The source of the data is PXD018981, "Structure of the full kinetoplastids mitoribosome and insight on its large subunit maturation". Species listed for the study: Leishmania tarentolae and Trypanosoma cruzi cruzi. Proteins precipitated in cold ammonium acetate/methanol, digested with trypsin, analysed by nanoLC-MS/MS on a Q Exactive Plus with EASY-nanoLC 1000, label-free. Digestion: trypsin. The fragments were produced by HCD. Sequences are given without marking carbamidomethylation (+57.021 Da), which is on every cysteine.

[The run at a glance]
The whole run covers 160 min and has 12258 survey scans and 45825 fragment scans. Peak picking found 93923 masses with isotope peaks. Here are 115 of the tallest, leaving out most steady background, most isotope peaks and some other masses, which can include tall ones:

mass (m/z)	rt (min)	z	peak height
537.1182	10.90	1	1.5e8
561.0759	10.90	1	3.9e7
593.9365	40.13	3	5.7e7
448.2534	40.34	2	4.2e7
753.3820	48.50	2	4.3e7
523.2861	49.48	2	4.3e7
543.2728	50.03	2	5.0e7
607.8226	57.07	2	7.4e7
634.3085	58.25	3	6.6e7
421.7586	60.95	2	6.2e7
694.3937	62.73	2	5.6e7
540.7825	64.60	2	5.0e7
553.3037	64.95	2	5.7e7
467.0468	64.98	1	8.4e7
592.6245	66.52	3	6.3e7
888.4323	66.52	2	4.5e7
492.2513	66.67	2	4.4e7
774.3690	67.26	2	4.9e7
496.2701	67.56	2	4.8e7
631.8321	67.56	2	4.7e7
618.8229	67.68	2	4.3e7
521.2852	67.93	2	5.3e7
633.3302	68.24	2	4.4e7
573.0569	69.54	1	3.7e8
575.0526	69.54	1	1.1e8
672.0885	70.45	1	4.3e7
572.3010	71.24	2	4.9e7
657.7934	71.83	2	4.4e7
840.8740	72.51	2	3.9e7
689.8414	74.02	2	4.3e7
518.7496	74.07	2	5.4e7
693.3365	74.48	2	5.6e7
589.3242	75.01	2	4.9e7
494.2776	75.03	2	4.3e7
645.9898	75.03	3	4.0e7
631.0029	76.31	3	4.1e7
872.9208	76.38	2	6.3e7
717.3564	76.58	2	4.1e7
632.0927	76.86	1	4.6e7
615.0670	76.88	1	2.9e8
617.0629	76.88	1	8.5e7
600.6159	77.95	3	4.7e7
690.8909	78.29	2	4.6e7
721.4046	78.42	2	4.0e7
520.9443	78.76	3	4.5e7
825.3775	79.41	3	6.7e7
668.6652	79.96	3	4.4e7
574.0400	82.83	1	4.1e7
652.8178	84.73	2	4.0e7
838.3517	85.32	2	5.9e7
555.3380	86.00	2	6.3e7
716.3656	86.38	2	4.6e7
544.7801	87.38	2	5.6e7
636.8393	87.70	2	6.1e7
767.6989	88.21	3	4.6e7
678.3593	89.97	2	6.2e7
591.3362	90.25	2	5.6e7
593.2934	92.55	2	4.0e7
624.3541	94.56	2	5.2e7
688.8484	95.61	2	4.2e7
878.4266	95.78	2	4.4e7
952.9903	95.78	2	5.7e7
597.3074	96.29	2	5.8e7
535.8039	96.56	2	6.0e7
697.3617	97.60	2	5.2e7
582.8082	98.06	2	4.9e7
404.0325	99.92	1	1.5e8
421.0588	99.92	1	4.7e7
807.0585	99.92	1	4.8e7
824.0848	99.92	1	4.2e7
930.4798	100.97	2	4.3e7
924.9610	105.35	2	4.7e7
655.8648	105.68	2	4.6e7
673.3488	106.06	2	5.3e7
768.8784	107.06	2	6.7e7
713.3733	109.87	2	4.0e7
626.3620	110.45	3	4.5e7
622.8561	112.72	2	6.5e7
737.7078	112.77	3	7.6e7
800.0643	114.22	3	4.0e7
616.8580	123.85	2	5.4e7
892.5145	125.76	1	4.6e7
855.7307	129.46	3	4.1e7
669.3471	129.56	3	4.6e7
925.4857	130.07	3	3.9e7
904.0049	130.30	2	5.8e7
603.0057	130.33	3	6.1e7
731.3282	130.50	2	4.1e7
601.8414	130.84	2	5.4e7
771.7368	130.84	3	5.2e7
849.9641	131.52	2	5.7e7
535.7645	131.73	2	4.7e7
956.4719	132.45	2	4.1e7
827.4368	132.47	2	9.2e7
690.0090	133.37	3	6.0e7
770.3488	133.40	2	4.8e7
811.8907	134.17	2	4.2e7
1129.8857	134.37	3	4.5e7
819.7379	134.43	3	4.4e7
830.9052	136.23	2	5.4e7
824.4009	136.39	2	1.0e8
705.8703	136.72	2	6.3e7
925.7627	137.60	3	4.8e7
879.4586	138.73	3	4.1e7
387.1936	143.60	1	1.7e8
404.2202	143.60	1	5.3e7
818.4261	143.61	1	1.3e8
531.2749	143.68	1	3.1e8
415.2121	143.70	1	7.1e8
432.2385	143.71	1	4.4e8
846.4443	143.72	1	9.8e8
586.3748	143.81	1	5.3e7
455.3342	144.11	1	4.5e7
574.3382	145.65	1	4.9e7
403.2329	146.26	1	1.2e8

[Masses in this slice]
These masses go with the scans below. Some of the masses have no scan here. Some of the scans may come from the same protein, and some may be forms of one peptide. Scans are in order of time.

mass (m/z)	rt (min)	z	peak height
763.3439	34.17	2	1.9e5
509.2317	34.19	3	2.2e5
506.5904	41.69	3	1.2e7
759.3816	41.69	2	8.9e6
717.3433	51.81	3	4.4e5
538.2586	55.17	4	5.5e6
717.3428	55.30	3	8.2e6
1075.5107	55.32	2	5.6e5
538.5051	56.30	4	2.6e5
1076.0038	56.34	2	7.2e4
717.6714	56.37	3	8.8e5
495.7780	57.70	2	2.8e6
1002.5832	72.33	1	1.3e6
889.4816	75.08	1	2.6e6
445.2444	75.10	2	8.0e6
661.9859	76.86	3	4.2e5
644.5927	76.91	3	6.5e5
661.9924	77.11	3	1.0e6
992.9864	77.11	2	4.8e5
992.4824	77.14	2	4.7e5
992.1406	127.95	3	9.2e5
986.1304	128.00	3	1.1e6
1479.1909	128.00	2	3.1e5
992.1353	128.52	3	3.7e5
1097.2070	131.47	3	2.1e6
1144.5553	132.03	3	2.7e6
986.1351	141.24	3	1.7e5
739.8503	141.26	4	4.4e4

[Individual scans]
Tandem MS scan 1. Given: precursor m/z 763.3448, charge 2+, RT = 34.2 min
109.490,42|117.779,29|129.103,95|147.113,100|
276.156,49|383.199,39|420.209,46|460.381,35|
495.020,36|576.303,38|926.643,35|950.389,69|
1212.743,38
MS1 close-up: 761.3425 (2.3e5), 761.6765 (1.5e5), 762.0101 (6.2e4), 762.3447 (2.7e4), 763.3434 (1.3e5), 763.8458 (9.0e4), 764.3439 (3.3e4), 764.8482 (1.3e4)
Peak labels:
- y1 +K, 147.113
- y2 +E, 276.156
- y4 +SG, 420.209
- y6 +GV, 576.303
- b8, 950.389
- y1-H2O, 129.103
Ranking:
1. SMEERTTDGVSGEK: 90%
Protein: Uncharacterized protein (LtaPh_3120300, A0A640KQ07)

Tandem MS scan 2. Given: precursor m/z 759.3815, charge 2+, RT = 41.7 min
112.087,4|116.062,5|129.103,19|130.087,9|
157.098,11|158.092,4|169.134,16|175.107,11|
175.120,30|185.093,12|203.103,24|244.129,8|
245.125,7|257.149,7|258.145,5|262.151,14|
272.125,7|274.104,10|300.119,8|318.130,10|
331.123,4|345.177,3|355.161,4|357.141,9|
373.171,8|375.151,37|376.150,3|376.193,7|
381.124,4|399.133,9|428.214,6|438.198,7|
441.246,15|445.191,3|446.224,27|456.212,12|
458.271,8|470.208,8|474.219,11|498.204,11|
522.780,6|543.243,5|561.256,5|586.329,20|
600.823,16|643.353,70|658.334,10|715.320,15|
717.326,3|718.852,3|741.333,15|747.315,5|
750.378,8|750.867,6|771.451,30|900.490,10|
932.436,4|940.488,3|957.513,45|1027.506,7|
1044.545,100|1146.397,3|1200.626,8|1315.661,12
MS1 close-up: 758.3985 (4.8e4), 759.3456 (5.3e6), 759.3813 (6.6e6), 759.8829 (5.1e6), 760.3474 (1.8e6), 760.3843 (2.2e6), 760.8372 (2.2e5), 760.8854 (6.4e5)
Peak labels:
- y1 +R, 175.120
- y2 +S, 262.151
- y3 +N, 376.193
- y5 +PL, 586.329
- y6 +G, 643.353
- y7 +K, 771.451
- y8 +E, 900.490
- y9 +G, 957.513
- y10 +S, 1044.545
- y10++, 522.780
- y12 +GV, 1200.626
- y12++, 600.823
- y13 +D, 1315.661
- y13++, 658.334
- b2 +TT, 203.103
- b3 +D, 318.130
- b4 +G, 375.151
- b5 +V, 474.219
- b6 +S, 561.256
- b8 +GE, 747.315
- b10 +KG, 932.436
- y1-NH3, 158.092
- y2-NH3, 245.125
- y9-NH3, 940.488
- y10-NH3, 1027.506
- b2-H2O, 185.093
- b3-H2O, 300.119
- b4-H2O, 357.141
- b5-H2O, 456.212
- b6-H2O, 543.243
- a2, 175.107
- a5, 446.224
- precursor-H2O++, 750.378
- precursor-NH3++, 750.867
- int(GV-CO), 129.103
- int(GV), 157.098
- int(GVS), 244.129
- int(EK), 258.145
- int(DGV), 272.125
- int(TDG), 274.104
- int(TDGV), 373.171
- immonium R-NH3, 112.087
Ranking:
1. TTDGVSGEKGPLNSR: 99%
Protein: Uncharacterized protein (LtaPh_3120300, A0A640KQ07)

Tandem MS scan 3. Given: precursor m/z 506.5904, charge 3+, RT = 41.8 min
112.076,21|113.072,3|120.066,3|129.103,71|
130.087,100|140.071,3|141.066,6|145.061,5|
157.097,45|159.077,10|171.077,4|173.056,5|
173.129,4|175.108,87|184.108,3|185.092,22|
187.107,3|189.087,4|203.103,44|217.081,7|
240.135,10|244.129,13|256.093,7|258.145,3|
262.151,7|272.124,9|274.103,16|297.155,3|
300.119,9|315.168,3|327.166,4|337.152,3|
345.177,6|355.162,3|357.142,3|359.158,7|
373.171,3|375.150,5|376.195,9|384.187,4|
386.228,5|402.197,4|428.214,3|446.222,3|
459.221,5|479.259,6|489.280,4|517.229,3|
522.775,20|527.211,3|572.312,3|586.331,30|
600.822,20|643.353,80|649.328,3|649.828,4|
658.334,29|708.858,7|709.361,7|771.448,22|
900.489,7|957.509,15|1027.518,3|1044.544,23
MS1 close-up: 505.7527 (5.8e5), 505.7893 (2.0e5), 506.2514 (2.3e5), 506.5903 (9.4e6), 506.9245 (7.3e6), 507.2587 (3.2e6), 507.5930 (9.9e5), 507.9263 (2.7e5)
Same neutral mass as scan 2, at another charge and at about the same time. Shared peaks include that scan's y6, y7, y8, y9, y10, y10++, y12++ and y13++.
Peak labels:
- y2 +SR, 262.151
- y3 +N, 376.195
- y4 +L, 489.280
- y5 +P, 586.331
- y6 +G, 643.353
- y7 +K, 771.448
- y7++, 386.228
- y8 +E, 900.489
- y9 +G, 957.509
- y9++, 479.259
- y10 +S, 1044.544
- y10++, 522.775
- y11++ +V, 572.312
- y12++ +G, 600.822
- y13++ +D, 658.334
- y14++ +T, 708.858
- b2 +TT, 203.103
- b4 +DG, 375.150
- y10-NH3, 1027.518
- y13-H2O++, 649.328
- b2-H2O, 185.092
- b3-H2O, 300.119
- b4-H2O, 357.142
- a2, 175.108
- int(GV-CO), 129.103
- int(SG), 145.061
- int(GV), 157.097
- int(DG), 173.056
- int(VS), 187.107
- int(TD-CO), 189.087
- int(TD), 217.081
- int(EK-H2O), 240.135
- int(GVS), 244.129
- int(TDG-H2O), 256.093
- int(EK), 258.145
- int(DGV), 272.124
- int(TDG), 274.103
- int(GEK-H2O), 297.155
- int(GEK), 315.168
- int(DGVS), 359.158
- int(TDGV), 373.171
- int(SGEK), 402.197
- y13-H2O++ isotope, 649.828
- y14++ isotope, 709.361
Ranking:
1. TTDGVSGEKGPLNSR: 99%
Protein: Uncharacterized protein (LtaPh_3120300, A0A640KQ07)

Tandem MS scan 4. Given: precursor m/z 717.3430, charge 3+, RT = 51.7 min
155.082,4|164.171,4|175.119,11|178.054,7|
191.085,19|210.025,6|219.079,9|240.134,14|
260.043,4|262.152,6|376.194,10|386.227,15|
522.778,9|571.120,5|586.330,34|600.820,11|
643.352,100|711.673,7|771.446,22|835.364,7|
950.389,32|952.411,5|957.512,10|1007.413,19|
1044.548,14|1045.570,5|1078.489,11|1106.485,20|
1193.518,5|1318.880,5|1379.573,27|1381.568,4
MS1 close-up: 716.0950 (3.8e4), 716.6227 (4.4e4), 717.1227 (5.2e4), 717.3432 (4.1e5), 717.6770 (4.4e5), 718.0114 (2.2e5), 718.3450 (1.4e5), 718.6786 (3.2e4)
Compared with scan 1, the neutral mass is about 624.33 Da heavier. Shared peaks include scan 1's b8. Moved by the same mass: scan 1's y1 to 771.446 (y7 here), y4 to 1044.548 (y10 here).
Peak labels:
- y1 +R, 175.119
- y2 +S, 262.152
- y3 +N, 376.194
- y5 +PL, 586.330
- y6 +G, 643.352
- y7 +K, 771.446
- y7++, 386.227
- y9 +GE, 957.512
- y10 +S, 1044.548
- y10++, 522.778
- y12++ +GV, 600.820
- b2 +SM, 219.079
- b7, 835.364
- b8 +D, 950.389
- b9 +G, 1007.413
- b10 +V, 1106.485
- b11 +S, 1193.518
- b13 +GE, 1379.573
- a2, 191.085
- a10, 1078.489
- precursor-NH3+++, 711.673
- int(GP), 155.082
Ranking:
1. SMEERTTDGVSGEKGPLNSR: 99%
Protein: Uncharacterized protein (LtaPh_3120300, A0A640KQ07)

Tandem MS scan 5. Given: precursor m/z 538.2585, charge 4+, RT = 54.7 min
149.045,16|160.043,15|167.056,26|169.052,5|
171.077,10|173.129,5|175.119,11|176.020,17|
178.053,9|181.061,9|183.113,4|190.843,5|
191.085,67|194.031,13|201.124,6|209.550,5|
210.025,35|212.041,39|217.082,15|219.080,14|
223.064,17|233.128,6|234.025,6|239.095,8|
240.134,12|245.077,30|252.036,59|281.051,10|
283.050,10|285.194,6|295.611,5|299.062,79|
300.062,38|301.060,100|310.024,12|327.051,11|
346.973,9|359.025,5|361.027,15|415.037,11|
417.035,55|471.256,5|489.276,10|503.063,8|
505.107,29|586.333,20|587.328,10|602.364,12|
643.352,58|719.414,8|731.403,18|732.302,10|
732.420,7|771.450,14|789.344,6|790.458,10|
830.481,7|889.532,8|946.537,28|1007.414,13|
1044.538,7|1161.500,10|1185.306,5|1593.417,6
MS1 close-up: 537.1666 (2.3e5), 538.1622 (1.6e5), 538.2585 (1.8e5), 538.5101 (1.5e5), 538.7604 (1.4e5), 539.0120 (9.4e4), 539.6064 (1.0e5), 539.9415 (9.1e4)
The same neutral mass as scan 4, at another charge, but 3 min later. The peaks in common include scan 4's b2, b9, y1, y5, y6, y7 and y10.
Peak labels:
- y1 +R, 175.119
- y4 +LNS, 489.276
- y5 +P, 586.333
- y6 +G, 643.352
- y7 +K, 771.450
- y10 +SGE, 1044.538
- b2 +SM, 219.080
- b9, 1007.414
- a2, 191.085
Ranking:
1. SMEERTTDGVSGEKGPLNSR: 90%
Protein: Uncharacterized protein (LtaPh_3120300, A0A640KQ07)

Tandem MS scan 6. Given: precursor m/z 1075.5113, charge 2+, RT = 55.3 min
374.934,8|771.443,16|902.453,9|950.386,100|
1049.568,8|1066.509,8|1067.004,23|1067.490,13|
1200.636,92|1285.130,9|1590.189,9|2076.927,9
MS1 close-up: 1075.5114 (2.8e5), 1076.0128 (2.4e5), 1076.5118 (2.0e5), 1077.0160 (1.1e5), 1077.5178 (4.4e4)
Against scan 1, the neutral mass is about 624.33 Da heavier. Recurring here: scan 1's b8. Moved by the same mass: scan 1's y1 to 771.443 (y7 here), y6 to 1200.636 (y12 here).
Peak labels:
- y7, 771.443
- y12, 1200.636
- b8, 950.386
- precursor-H2O++, 1066.509
- precursor-NH3++, 1067.004
Ranking:
1. SMEERTTDGVSGEKGPLNSR: 60%
Protein: Uncharacterized protein (LtaPh_3120300, A0A640KQ07), if the peptide is right

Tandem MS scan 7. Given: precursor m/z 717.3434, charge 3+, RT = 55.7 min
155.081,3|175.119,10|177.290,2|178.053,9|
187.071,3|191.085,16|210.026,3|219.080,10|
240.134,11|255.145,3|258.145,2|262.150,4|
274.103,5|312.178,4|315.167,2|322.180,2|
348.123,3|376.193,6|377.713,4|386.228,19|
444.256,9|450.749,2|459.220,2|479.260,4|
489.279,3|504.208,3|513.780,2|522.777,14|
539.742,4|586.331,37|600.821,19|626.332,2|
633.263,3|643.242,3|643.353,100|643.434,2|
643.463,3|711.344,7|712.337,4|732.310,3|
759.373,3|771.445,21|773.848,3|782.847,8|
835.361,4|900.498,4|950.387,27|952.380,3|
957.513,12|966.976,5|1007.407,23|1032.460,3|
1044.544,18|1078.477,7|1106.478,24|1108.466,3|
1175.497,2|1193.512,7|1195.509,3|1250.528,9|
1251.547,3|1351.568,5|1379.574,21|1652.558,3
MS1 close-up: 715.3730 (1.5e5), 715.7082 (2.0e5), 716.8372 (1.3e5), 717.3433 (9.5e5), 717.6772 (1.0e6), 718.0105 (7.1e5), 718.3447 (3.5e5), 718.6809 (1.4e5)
Same precursor as scan 4, but 4 min later. The peaks in common include that scan's y5, y6, y7, y7++, y9, y10, y10++ and y12++.
Peak labels:
- y1 +R, 175.119
- y2 +S, 262.150
- y3 +N, 376.193
- y4 +L, 489.279
- y5 +P, 586.331
- y6 +G, 643.353
- y6++, 322.180
- y7 +K, 771.445
- y7++, 386.228
- y8 +E, 900.498
- y8++, 450.749
- y9 +G, 957.513
- y9++, 479.260
- y10 +S, 1044.544
- y10++, 522.777
- y12++ +GV, 600.821
- b2 +SM, 219.080
- b3 +E, 348.123
- b5 +ER, 633.263
- b7 +TT, 835.361
- b8 +D, 950.387
- b9 +G, 1007.407
- b9++, 504.208
- b10 +V, 1106.478
- b11 +S, 1193.512
- b12 +G, 1250.528
- b13 +E, 1379.574
- b15++ +KG, 782.847
- y6-NH3, 626.332
- y7-NH3++, 377.713
- b11-H2O, 1175.497
- b15-H2O++, 773.848
- a2, 191.085
- a10, 1078.477
- precursor-H2O+++, 711.344
- int(GP), 155.081
- int(GE), 187.071
- int(EK-H2O), 240.134
- int(EK), 258.145
- int(TDG), 274.103
- int(GEK), 315.167
Ranking:
1. SMEERTTDGVSGEKGPLNSR: 99%
Protein: Uncharacterized protein (LtaPh_3120300, A0A640KQ07)

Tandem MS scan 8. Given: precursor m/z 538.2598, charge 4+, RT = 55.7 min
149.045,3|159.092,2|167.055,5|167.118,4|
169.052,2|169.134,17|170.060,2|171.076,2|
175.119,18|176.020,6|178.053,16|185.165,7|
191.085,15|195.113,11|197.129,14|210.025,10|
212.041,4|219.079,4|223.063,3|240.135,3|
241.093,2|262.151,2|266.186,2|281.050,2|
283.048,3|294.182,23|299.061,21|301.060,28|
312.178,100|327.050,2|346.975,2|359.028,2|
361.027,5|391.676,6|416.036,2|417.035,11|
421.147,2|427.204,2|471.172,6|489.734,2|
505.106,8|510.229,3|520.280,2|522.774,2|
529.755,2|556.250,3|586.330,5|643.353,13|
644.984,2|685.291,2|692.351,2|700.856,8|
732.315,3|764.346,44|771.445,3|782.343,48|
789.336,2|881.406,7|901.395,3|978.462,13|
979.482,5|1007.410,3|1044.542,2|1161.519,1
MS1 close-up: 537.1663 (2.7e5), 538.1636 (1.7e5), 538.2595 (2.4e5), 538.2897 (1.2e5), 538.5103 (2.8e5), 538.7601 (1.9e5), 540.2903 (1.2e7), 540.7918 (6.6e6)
Same neutral mass as scan 7, in a different charge state and at about the same time. Recurring here: scan 7's b9, y1, y2, y5, y6, y7, y10 and y10++.
Peak labels:
- y1 +R, 175.119
- y2 +S, 262.151
- y5 +PLN, 586.330
- y6 +G, 643.353
- y7 +K, 771.445
- y10 +SGE, 1044.542
- y10++, 522.774
- b2 +SM, 219.079
- b9, 1007.410
- a2, 191.085
Ranking:
1. SMEERTTDGVSGEKGPLNSR: 90%
Protein: Uncharacterized protein (LtaPh_3120300, A0A640KQ07)

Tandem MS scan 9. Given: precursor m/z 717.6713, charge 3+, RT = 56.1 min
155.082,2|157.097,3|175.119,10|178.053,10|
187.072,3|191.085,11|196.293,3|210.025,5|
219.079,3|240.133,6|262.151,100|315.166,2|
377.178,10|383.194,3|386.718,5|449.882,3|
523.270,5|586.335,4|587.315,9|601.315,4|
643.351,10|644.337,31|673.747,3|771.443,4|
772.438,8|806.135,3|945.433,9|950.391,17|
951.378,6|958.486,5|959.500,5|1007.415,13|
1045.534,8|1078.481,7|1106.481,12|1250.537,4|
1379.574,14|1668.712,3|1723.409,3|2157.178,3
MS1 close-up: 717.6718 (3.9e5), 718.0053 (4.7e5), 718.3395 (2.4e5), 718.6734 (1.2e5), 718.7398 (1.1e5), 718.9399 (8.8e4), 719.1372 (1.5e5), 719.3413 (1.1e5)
Against scan 8, this peptide measures about 0.98 Da heavier. Shared peaks include scan 8's b2, b9, y1 and y2. Moved by the same mass, divided by the ion's charge: that scan's y5 to 587.315, y6 to 644.337, y7 to 772.438, y10 to 1045.534, y10++ to 523.270.
Peak labels:
- y1 +R, 175.119
- y2 +S, 262.151
- y3 +N(deam), 377.178
- y5 +PL, 587.315
- y6 +G, 644.337
- y7 +K, 772.438
- y7++, 386.718
- y9 +GE, 958.486
- y10 +S, 1045.534
- y10++, 523.270
- y12++ +GV, 601.315
- b2 +SM, 219.079
- b8, 950.391
- b9 +G, 1007.415
- b10 +V, 1106.481
- b12 +SG, 1250.537
- b13 +E, 1379.574
- b18++, 945.433
- a2, 191.085
- a10, 1078.481
- int(GP), 155.082
- int(GV), 157.097
- int(GE), 187.072
- int(GEK), 315.166
- int(GPLN(deam)), 383.194
Ranking:
1. SMEERTTDGVSGEKGPLN(deam)SR: 99%
Protein: Uncharacterized protein (LtaPh_3120300, A0A640KQ07)

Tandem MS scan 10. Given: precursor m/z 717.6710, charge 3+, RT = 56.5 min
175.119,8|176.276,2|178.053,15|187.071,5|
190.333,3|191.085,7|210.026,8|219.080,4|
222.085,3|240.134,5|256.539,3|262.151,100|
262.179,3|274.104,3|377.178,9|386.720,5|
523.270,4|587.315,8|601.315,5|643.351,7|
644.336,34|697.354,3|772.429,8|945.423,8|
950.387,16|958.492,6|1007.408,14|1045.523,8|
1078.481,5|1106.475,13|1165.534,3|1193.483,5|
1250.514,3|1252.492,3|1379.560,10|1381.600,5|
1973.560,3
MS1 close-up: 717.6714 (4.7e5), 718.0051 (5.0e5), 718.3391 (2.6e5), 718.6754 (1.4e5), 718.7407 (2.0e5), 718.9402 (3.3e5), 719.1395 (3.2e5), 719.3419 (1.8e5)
The same precursor as scan 9 and at about the same time. The peaks in common include scan 9's y5, y6, y7, y7++, y9, y10, y10++ and y12++.
Peak labels:
- y1 +R, 175.119
- y2 +S, 262.151
- y3 +N(deam), 377.178
- y5 +PL, 587.315
- y6 +G, 644.336
- y7 +K, 772.429
- y7++, 386.720
- y9 +GE, 958.492
- y10 +S, 1045.523
- y10++, 523.270
- y12++ +GV, 601.315
- b2 +SM, 219.080
- b8, 950.387
- b9 +G, 1007.408
- b10 +V, 1106.475
- b13 +SGE, 1379.560
- b18++, 945.423
- a2, 191.085
- a10, 1078.481
- int(GE), 187.071
- int(TDG), 274.104
Ranking:
1. SMEERTTDGVSGEKGPLN(deam)SR: 99%
Protein: Uncharacterized protein (LtaPh_3120300, A0A640KQ07)

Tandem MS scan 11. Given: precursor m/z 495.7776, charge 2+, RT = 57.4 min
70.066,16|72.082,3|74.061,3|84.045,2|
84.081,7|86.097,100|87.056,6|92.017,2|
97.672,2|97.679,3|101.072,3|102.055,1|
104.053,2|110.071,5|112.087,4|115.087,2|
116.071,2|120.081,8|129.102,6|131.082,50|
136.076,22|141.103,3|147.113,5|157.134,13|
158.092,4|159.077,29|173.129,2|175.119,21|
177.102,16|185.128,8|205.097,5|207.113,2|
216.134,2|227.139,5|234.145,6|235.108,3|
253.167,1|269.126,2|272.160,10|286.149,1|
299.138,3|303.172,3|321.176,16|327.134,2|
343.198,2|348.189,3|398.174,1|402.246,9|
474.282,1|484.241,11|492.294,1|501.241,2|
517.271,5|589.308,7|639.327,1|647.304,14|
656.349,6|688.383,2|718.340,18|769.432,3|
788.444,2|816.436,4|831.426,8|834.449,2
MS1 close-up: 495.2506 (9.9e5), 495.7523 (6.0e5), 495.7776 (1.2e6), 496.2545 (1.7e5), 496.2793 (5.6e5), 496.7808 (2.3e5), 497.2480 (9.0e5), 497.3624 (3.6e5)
Peak labels:
- y1 +R, 175.119
- y3 +VQ, 402.246
- y4 +D, 517.271
- b2 +GF, 205.097
- b4 +LR, 474.282
- b5 +D, 589.308
- b6 +V, 688.383
- b7 +Q, 816.436
- y1-NH3, 158.092
- y2-NH3, 286.149
- y5-NH3, 656.349
- y6-NH3, 769.432
- a2, 177.102
- a7, 788.444
- immonium V, 72.082
- immonium Q-NH3, 84.045
- immonium L/I, 86.097
- immonium Q, 101.072
- immonium R-NH3, 112.087
- immonium F, 120.081
Ranking:
1. GFLRDVQR: 99%
Protein: Uncharacterized protein (LtaPh_3120300, A0A640KQ07)
Likely also present: SALAYYSSK, 2+, precursor 495.25. Ions: y1 147.113, b2 159.077, y2 234.145, b3 272.160, y3 321.176, b4 343.198, y4 484.241, y5 647.304, y6 718.340, y7 831.426

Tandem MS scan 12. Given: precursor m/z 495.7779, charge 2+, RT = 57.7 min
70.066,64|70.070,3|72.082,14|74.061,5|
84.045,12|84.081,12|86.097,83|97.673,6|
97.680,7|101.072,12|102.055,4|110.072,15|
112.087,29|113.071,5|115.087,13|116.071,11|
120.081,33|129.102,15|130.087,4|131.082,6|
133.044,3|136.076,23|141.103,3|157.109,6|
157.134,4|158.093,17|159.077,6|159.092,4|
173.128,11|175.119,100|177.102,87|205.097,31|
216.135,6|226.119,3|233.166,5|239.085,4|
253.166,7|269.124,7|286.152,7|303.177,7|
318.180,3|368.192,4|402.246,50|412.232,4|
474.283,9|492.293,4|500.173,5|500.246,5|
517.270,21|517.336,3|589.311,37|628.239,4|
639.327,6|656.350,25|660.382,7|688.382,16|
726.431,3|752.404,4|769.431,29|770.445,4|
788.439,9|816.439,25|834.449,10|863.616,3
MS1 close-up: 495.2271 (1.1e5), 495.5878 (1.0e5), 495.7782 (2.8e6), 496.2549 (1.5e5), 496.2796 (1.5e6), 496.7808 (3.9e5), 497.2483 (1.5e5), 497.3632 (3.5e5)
The same precursor as scan 11 and at about the same time. Recurring here: scan 11's b2, b4, b5, b6, b7, y1, y3 and y4.
Peak labels:
- y1 +R, 175.119
- y2 +Q, 303.177
- y3 +V, 402.246
- y4 +D, 517.270
- b2 +GF, 205.097
- b3 +L, 318.180
- b4 +R, 474.283
- b5 +D, 589.311
- b6 +V, 688.382
- b7 +Q, 816.439
- y1-H2O, 157.109
- y1-NH3, 158.093
- y2-NH3, 286.152
- y4-NH3, 500.246
- y5-NH3, 656.350
- y6-NH3, 769.431
- a2, 177.102
- a6, 660.382
- a7, 788.439
- immonium V, 72.082
- immonium Q-NH3, 84.045
- immonium L/I, 86.097
- immonium Q, 101.072
- immonium R-NH3, 112.087
- immonium F, 120.081
Ranking:
1. GFLRDVQR: 99%
Protein: Uncharacterized protein (LtaPh_3120300, A0A640KQ07)

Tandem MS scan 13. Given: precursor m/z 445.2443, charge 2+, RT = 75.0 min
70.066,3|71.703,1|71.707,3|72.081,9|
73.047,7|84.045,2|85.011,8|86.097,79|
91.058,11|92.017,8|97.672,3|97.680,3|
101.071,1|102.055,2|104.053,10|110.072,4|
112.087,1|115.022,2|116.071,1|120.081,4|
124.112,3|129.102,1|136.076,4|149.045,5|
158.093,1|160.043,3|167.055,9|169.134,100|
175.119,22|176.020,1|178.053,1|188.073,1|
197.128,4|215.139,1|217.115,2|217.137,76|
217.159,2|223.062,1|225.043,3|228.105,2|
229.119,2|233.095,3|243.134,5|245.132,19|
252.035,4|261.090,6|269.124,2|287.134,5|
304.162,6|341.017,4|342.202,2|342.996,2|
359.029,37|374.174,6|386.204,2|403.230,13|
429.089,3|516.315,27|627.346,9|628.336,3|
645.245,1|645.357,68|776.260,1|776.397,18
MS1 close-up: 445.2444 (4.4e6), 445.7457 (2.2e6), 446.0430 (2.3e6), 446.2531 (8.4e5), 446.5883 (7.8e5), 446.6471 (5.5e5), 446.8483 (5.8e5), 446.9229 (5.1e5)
Peak labels:
- y1 +R, 175.119
- y2 +E, 304.162
- y3 +V, 403.230
- y4 +L, 516.315
- y5 +E, 645.357
- y6 +M, 776.397
- b2 +LM, 245.132
- b3 +E, 374.174
- y1-NH3, 158.093
- y2-NH3, 287.134
- y3-NH3, 386.204
- y5-H2O, 627.346
- y5-NH3, 628.336
- a2, 217.137
- int(EL-CO), 215.139
- int(VE), 229.119
- int(ME-CO), 233.095
- int(EL), 243.134
- int(ME), 261.090
- int(ELV), 342.202
- immonium V, 72.081
- immonium E-H2O, 84.045
- immonium L/I, 86.097
- immonium E, 102.055
- immonium M, 104.053
- immonium R-NH3, 112.087
Ranking:
1. LMELVER: 99%
Protein: Uncharacterized protein (LtaPh_3120300, A0A640KQ07)

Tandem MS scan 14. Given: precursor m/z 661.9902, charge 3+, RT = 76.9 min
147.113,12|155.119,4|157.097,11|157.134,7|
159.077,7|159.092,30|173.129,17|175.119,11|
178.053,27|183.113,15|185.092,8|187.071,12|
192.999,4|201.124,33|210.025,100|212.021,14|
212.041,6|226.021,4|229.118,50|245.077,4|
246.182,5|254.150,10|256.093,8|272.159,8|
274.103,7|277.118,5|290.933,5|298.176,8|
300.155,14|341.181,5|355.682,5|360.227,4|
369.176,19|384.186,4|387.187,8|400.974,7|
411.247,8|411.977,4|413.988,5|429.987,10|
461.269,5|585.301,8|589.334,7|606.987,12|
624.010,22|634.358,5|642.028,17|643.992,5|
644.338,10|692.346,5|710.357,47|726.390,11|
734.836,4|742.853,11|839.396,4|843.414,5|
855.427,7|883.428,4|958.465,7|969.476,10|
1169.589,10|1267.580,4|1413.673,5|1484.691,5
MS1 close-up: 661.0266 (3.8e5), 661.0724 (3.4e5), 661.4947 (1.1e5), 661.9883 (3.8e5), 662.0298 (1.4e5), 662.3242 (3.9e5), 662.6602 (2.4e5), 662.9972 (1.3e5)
Peak labels:
- y1 +K, 147.113
- y2 +V, 246.182
- y3 +N, 360.227
- y4 +T, 461.269
- y5 +Q, 589.334
- y6 +H, 726.390
- y7 +E, 855.427
- y8 +N, 969.476
- y10 +SL, 1169.589
- y10++, 585.301
- y12 +DE, 1413.673
- y13 +A, 1484.691
- y13++, 742.853
- b2 +LD, 229.118
- b3 +A, 300.155
- b4 +S, 387.187
- b4-H2O, 369.176
- a2, 201.124
- a3, 272.159
- int(DAS-H2O), 256.093
- int(DAS), 274.103
Ranking:
1. LDASIADESLNEHQTNVK: 99%
Protein: Uncharacterized protein (LtaPh_3120300, A0A640KQ07)

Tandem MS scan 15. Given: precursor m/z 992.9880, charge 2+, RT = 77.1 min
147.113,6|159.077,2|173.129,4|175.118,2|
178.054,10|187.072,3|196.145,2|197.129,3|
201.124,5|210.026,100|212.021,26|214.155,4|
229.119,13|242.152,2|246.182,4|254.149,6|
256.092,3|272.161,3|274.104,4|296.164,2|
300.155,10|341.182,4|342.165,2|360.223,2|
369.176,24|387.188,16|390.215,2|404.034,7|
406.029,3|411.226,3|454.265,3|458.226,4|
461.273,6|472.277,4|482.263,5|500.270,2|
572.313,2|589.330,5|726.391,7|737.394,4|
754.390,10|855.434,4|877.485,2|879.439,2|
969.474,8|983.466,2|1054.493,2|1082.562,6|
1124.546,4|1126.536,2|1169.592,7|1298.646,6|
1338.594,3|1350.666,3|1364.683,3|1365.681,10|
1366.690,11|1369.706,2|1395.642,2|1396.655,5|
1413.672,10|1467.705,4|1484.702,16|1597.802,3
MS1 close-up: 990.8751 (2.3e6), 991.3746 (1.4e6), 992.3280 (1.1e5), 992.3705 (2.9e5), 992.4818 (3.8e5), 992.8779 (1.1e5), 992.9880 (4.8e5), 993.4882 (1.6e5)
Peak labels:
- y1 +K, 147.113
- y2 +V, 246.182
- y3 +N, 360.223
- y4 +T, 461.273
- y5 +Q, 589.330
- y6 +H, 726.391
- y7 +E, 855.434
- y8 +N, 969.474
- y9 +L, 1082.562
- y10 +S, 1169.592
- y11 +E, 1298.646
- y12 +D, 1413.672
- y13 +A, 1484.702
- b2 +LD, 229.119
- b3 +A, 300.155
- b4 +S, 387.188
- b5 +I, 500.270
- b13, 1395.642
- b4-H2O, 369.176
- b5-H2O, 482.263
- a2, 201.124
- a3, 272.161
- a5, 472.277
- int(DAS-H2O), 256.092
- int(DAS), 274.104
- b13 isotope, 1396.655
Ranking:
1. LDASIADESLNEHQTNVK via the M+1 peak: 99%
Protein: Uncharacterized protein (LtaPh_3120300, A0A640KQ07)

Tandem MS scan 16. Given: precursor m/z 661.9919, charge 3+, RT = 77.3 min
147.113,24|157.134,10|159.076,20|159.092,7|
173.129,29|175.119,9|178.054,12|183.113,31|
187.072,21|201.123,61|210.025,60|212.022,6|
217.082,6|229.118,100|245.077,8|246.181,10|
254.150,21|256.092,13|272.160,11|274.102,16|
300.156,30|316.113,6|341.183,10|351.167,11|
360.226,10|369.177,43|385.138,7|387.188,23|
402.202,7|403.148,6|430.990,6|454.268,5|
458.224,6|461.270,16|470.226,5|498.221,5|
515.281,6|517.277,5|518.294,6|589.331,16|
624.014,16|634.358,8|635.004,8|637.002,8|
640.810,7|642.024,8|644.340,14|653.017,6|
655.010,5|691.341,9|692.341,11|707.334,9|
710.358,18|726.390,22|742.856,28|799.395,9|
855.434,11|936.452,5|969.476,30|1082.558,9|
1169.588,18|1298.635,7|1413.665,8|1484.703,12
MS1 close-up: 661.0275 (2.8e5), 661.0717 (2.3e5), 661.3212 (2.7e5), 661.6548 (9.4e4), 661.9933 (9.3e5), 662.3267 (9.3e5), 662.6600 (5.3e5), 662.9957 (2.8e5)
The same precursor as scan 14 and at about the same time. Shared peaks include scan 14's y5, y6, y7, y8, y10, y12, y13 and y13++.
Peak labels:
- y1 +K, 147.113
- y2 +V, 246.181
- y3 +N, 360.226
- y4 +T, 461.270
- y5 +Q, 589.331
- y6 +H, 726.390
- y7 +E, 855.434
- y8 +N, 969.476
- y9 +L, 1082.558
- y10 +S, 1169.588
- y11 +E, 1298.635
- y12 +D, 1413.665
- y12++, 707.334
- y13 +A, 1484.703
- y13++, 742.856
- y14++ +I, 799.395
- b2 +LD, 229.118
- b3 +A, 300.156
- b4 +S, 387.188
- y11-H2O++, 640.810
- b4-H2O, 369.177
- a2, 201.123
- a3, 272.160
- int(AS), 159.076
- int(DA), 187.072
- int(ES), 217.082
- int(DE), 245.077
- int(DAS-H2O), 256.092
- int(DAS), 274.102
- int(ADE), 316.113
- int(ADES), 403.148
Ranking:
1. LDASIADESLNEHQTNVK: 99%
Protein: Uncharacterized protein (LtaPh_3120300, A0A640KQ07)

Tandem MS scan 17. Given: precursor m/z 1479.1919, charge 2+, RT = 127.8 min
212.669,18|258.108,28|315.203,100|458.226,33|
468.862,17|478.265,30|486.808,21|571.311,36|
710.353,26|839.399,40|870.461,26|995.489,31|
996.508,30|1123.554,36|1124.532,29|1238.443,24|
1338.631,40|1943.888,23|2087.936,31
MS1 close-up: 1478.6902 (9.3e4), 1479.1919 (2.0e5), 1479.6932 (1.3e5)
Peak labels:
- y3 +PAK, 315.203
- y4 +Y, 478.265
- y6 +MT, 710.353
- y7 +E, 839.399
- y9 +GV, 995.489
- y11 +GA, 1123.554
- y13 +SQ, 1338.631
- b4, 458.226
- b5 +L, 571.311
- b8 +LDA, 870.461
- b10-H2O, 996.508
- b20-H2O, 1943.888
- int(EQ), 258.108
Ranking:
1. TVEQLLDAGSSSDTDVSQGAGVEMTYPAK via the M+1 peak: 90%
Protein: Uncharacterized protein (LtaPh_3120300, A0A640KQ07)

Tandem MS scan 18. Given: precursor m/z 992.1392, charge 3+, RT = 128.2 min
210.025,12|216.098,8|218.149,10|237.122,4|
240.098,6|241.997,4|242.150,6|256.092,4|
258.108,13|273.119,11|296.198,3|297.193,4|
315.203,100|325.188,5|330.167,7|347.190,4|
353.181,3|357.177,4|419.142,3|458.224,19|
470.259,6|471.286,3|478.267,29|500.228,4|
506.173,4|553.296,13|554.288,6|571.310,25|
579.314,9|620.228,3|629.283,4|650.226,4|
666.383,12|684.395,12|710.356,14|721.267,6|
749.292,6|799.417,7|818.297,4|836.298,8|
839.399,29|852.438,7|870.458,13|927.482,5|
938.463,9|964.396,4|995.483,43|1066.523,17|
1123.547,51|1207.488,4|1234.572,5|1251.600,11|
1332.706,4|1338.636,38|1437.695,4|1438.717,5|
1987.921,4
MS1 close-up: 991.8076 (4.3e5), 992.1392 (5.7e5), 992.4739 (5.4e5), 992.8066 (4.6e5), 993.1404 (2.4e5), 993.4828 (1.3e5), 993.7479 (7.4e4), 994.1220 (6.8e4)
Peak labels:
- y2 +AK, 218.149
- y3 +P, 315.203
- y4 +Y, 478.267
- y5 +T, 579.314
- b3 +TVE, 330.167
- b4 +Q, 458.224
- b5 +L, 571.310
- b6 +L, 684.395
- b7 +D, 799.417
- b8 +A, 870.458
- b9 +G, 927.482
- y3-H2O, 297.193
- b5-H2O, 553.296
- b5-NH3, 554.288
- b6-H2O, 666.383
- b8-H2O, 852.438
- int(SQ), 216.098
- int(EQ-H2O), 240.098
- int(QL), 242.150
- int(EQ), 258.108
- int(SQG), 273.119
- int(VEQ), 357.177
- int(SDTD), 419.142
- int(VEQL), 470.259
Ranking:
1. TVEQLLDAGSSSDTDVSQGAGVEM(ox)TYPAK via the M+2 peak: 90%
Protein: Uncharacterized protein (LtaPh_3120300, A0A640KQ07)

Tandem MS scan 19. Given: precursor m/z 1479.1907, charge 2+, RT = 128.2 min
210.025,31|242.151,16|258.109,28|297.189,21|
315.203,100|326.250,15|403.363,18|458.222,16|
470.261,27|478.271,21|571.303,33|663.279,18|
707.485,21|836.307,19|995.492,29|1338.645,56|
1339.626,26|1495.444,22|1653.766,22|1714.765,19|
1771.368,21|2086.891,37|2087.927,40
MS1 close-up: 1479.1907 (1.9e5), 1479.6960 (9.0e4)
Peak labels:
- y3 +PAK, 315.203
- y4 +Y, 478.271
- y9, 995.492
- y13, 1338.645
- y16 +TDV, 1653.766
- y21, 2086.891
- b4, 458.222
- b5 +L, 571.303
- y3-H2O, 297.189
- int(QL), 242.151
- int(EQ), 258.109
- int(VEQL), 470.261
Ranking:
1. TVEQLLDAGSSSDTDVSQGAGVEMTYPAK via the M+1 peak: 90%
Protein: Uncharacterized protein (LtaPh_3120300, A0A640KQ07)

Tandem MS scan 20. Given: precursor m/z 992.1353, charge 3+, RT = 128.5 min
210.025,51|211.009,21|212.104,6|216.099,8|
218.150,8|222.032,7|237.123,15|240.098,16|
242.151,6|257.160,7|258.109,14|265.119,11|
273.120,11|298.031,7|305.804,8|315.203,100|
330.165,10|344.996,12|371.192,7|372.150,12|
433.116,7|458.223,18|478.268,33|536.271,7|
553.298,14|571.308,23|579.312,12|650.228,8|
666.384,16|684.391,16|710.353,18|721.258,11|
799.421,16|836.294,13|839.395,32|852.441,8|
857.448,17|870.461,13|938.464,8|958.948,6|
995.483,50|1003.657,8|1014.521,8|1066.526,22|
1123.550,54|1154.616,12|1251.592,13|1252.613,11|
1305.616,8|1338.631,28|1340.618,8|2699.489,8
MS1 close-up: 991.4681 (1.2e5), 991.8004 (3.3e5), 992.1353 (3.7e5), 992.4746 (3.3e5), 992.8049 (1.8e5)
Peak labels:
- y2 +AK, 218.150
- y3 +P, 315.203
- y4 +Y, 478.268
- y5 +T, 579.312
- b3 +TVE, 330.165
- b4 +Q, 458.223
- b5 +L, 571.308
- b6 +L, 684.391
- b7 +D, 799.421
- b8 +A, 870.461
- b10 +GS, 1014.521
- b5-H2O, 553.298
- b6-H2O, 666.384
- b8-H2O, 852.441
- int(AGS), 216.099
- int(SQG), 273.120
- int(EQL), 371.192
Ranking:
1. TVEQLLDAGSSSDTDVSQGAGVEM(ox)TYPAK via the M+2 peak: 90%
Protein: Uncharacterized protein (LtaPh_3120300, A0A640KQ07)

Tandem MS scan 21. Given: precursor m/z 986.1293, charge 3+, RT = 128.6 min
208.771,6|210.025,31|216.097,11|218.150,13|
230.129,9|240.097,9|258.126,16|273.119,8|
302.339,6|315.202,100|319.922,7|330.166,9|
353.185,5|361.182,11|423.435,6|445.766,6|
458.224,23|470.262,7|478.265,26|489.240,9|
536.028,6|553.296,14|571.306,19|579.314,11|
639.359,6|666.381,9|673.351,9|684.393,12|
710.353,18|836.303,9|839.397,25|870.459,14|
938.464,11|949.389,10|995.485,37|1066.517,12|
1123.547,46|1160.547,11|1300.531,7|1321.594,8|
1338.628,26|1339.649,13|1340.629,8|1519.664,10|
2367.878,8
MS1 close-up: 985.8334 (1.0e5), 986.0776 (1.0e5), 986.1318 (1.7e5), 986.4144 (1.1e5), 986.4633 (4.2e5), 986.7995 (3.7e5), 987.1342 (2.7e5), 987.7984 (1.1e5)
Peak labels:
- y2 +AK, 218.150
- y3 +P, 315.202
- y4 +Y, 478.265
- y5 +T, 579.314
- y6 +M, 710.353
- y7 +E, 839.397
- y8 +V, 938.464
- y9 +G, 995.485
- y10 +A, 1066.517
- y11 +G, 1123.547
- y13 +SQ, 1338.628
- b3 +TVE, 330.166
- b4 +Q, 458.224
- b5 +L, 571.306
- b6 +L, 684.393
- b8 +DA, 870.459
- b15, 1519.664
- y9-H2O++, 489.240
- b5-H2O, 553.296
- b6-H2O, 666.381
- int(SQ), 216.097
- int(SQG), 273.119
- int(VEQL), 470.262
Ranking:
1. TVEQLLDAGSSSDTDVSQGAGVEMTYPAK: 99%
Protein: Uncharacterized protein (LtaPh_3120300, A0A640KQ07)

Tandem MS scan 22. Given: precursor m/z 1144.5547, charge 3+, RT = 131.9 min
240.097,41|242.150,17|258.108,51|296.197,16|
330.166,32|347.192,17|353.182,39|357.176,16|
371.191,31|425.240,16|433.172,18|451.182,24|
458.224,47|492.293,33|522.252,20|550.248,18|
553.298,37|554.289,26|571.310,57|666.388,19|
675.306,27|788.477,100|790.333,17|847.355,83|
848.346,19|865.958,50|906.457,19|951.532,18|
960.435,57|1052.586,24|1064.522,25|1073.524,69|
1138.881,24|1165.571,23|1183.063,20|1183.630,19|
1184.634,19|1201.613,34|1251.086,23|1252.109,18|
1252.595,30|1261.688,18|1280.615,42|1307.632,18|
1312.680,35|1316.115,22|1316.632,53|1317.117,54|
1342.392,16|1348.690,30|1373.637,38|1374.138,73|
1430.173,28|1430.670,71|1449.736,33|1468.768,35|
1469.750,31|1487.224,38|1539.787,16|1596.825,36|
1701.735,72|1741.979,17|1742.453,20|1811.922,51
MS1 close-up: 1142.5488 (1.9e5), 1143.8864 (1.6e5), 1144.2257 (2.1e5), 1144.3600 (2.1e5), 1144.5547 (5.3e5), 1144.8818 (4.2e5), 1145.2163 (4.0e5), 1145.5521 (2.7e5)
Peak labels:
- y4, 492.293
- y7 +PAK, 788.477
- y8 +Y, 951.532
- y9 +T, 1052.586
- y10 +M, 1183.630
- y11 +E, 1312.680
- y13 +GV, 1468.768
- y14 +A, 1539.787
- y15 +G, 1596.825
- y17 +SQ, 1811.922
- y17++, 906.457
- y24++, 1252.109
- y25++ +G, 1280.615
- y26++ +A, 1316.115
- y27++ +D, 1373.637
- y28++ +L, 1430.173
- b3 +TVE, 330.166
- b4 +Q, 458.224
- b5 +L, 571.310
- y26-NH3++, 1307.632
- b5-H2O, 553.298
- b5-NH3, 554.289
- b6-H2O, 666.388
- int(EQL-H2O), 353.182
- int(VEQ), 357.176
- int(EQL), 371.191
- y10 isotope, 1184.634
- y27++ isotope, 1374.138
- y28++ isotope, 1430.670
Ranking:
1. TVEQLLDAGSSSDTDVSQGAGVEMTYPAKGFLR via the M+2 peak: 99%
Protein: Uncharacterized protein (LtaPh_3120300, A0A640KQ07)

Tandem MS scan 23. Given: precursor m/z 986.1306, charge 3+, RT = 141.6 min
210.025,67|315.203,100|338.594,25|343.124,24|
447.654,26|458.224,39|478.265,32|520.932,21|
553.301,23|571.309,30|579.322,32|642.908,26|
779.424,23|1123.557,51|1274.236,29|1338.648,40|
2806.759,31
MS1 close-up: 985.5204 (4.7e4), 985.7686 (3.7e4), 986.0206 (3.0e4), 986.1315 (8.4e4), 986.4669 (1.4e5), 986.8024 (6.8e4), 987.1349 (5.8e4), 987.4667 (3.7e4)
Same precursor as scan 21, but 13 min later. Recurring here: that scan's b4, b5, y3, y4, y5, y11 and y13.
Peak labels:
- y3 +PAK, 315.203
- y4 +Y, 478.265
- y5 +T, 579.322
- y11, 1123.557
- y13 +SQ, 1338.648
- b4, 458.224
- b5 +L, 571.309
- b5-H2O, 553.301
Ranking:
1. TVEQLLDAGSSSDTDVSQGAGVEMTYPAK: 90%
Protein: Uncharacterized protein (LtaPh_3120300, A0A640KQ07)

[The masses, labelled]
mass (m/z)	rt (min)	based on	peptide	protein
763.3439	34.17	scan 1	SMEERTTDGVSGEK	Uncharacterized protein (A0A640KQ07)
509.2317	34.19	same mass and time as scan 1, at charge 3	SMEERTTDGVSGEK	Uncharacterized protein (A0A640KQ07)
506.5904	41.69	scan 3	TTDGVSGEKGPLNSR	Uncharacterized protein (A0A640KQ07)
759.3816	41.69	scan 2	TTDGVSGEKGPLNSR	Uncharacterized protein (A0A640KQ07)
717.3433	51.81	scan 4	SMEERTTDGVSGEKGPLNSR	Uncharacterized protein (A0A640KQ07)
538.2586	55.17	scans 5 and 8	SMEERTTDGVSGEKGPLNSR	Uncharacterized protein (A0A640KQ07)
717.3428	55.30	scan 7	SMEERTTDGVSGEKGPLNSR	Uncharacterized protein (A0A640KQ07)
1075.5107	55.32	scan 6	SMEERTTDGVSGEKGPLNSR (uncertain)	Uncharacterized protein (A0A640KQ07), if the peptide is right
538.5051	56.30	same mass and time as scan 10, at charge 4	SMEERTTDGVSGEKGPLN(deam)SR	Uncharacterized protein (A0A640KQ07)
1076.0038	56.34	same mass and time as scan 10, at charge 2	SMEERTTDGVSGEKGPLN(deam)SR	Uncharacterized protein (A0A640KQ07)
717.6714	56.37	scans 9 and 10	SMEERTTDGVSGEKGPLN(deam)SR	Uncharacterized protein (A0A640KQ07)
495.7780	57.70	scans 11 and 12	GFLRDVQR	Uncharacterized protein (A0A640KQ07)
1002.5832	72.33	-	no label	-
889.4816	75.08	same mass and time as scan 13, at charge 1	LMELVER	Uncharacterized protein (A0A640KQ07)
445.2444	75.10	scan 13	LMELVER	Uncharacterized protein (A0A640KQ07)
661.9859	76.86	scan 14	LDASIADESLNEHQTNVK	Uncharacterized protein (A0A640KQ07)
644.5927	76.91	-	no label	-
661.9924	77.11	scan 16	LDASIADESLNEHQTNVK	Uncharacterized protein (A0A640KQ07)
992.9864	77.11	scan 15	LDASIADESLNEHQTNVK via the M+1 peak	Uncharacterized protein (A0A640KQ07)
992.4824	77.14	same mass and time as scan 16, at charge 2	LDASIADESLNEHQTNVK	Uncharacterized protein (A0A640KQ07)
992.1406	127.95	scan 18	TVEQLLDAGSSSDTDVSQGAGVEM(ox)TYPAK via the M+2 peak	Uncharacterized protein (A0A640KQ07)
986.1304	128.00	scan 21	TVEQLLDAGSSSDTDVSQGAGVEMTYPAK	Uncharacterized protein (A0A640KQ07)
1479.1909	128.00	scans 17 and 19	TVEQLLDAGSSSDTDVSQGAGVEMTYPAK via the M+1 peak	Uncharacterized protein (A0A640KQ07)
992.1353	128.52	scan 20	TVEQLLDAGSSSDTDVSQGAGVEM(ox)TYPAK via the M+2 peak	Uncharacterized protein (A0A640KQ07)
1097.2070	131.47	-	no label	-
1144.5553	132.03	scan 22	TVEQLLDAGSSSDTDVSQGAGVEMTYPAKGFLR via the M+2 peak	Uncharacterized protein (A0A640KQ07)
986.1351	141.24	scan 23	TVEQLLDAGSSSDTDVSQGAGVEMTYPAK	Uncharacterized protein (A0A640KQ07)
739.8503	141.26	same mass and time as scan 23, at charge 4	TVEQLLDAGSSSDTDVSQGAGVEMTYPAK	Uncharacterized protein (A0A640KQ07)

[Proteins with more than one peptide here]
- Scans 1, 2, 3, 4, 5, 7, 8, 9, 10, 11, 12, 13, 14, 15, 16, 17, 18, 19, 20, 21, 22 and 23: 8 peptides of Uncharacterized protein (LtaPh_3120300, A0A640KQ07). These scans cover residues 154-178, 231-267 and 275-294 of its 321 residues. Scan 6 may belong here too.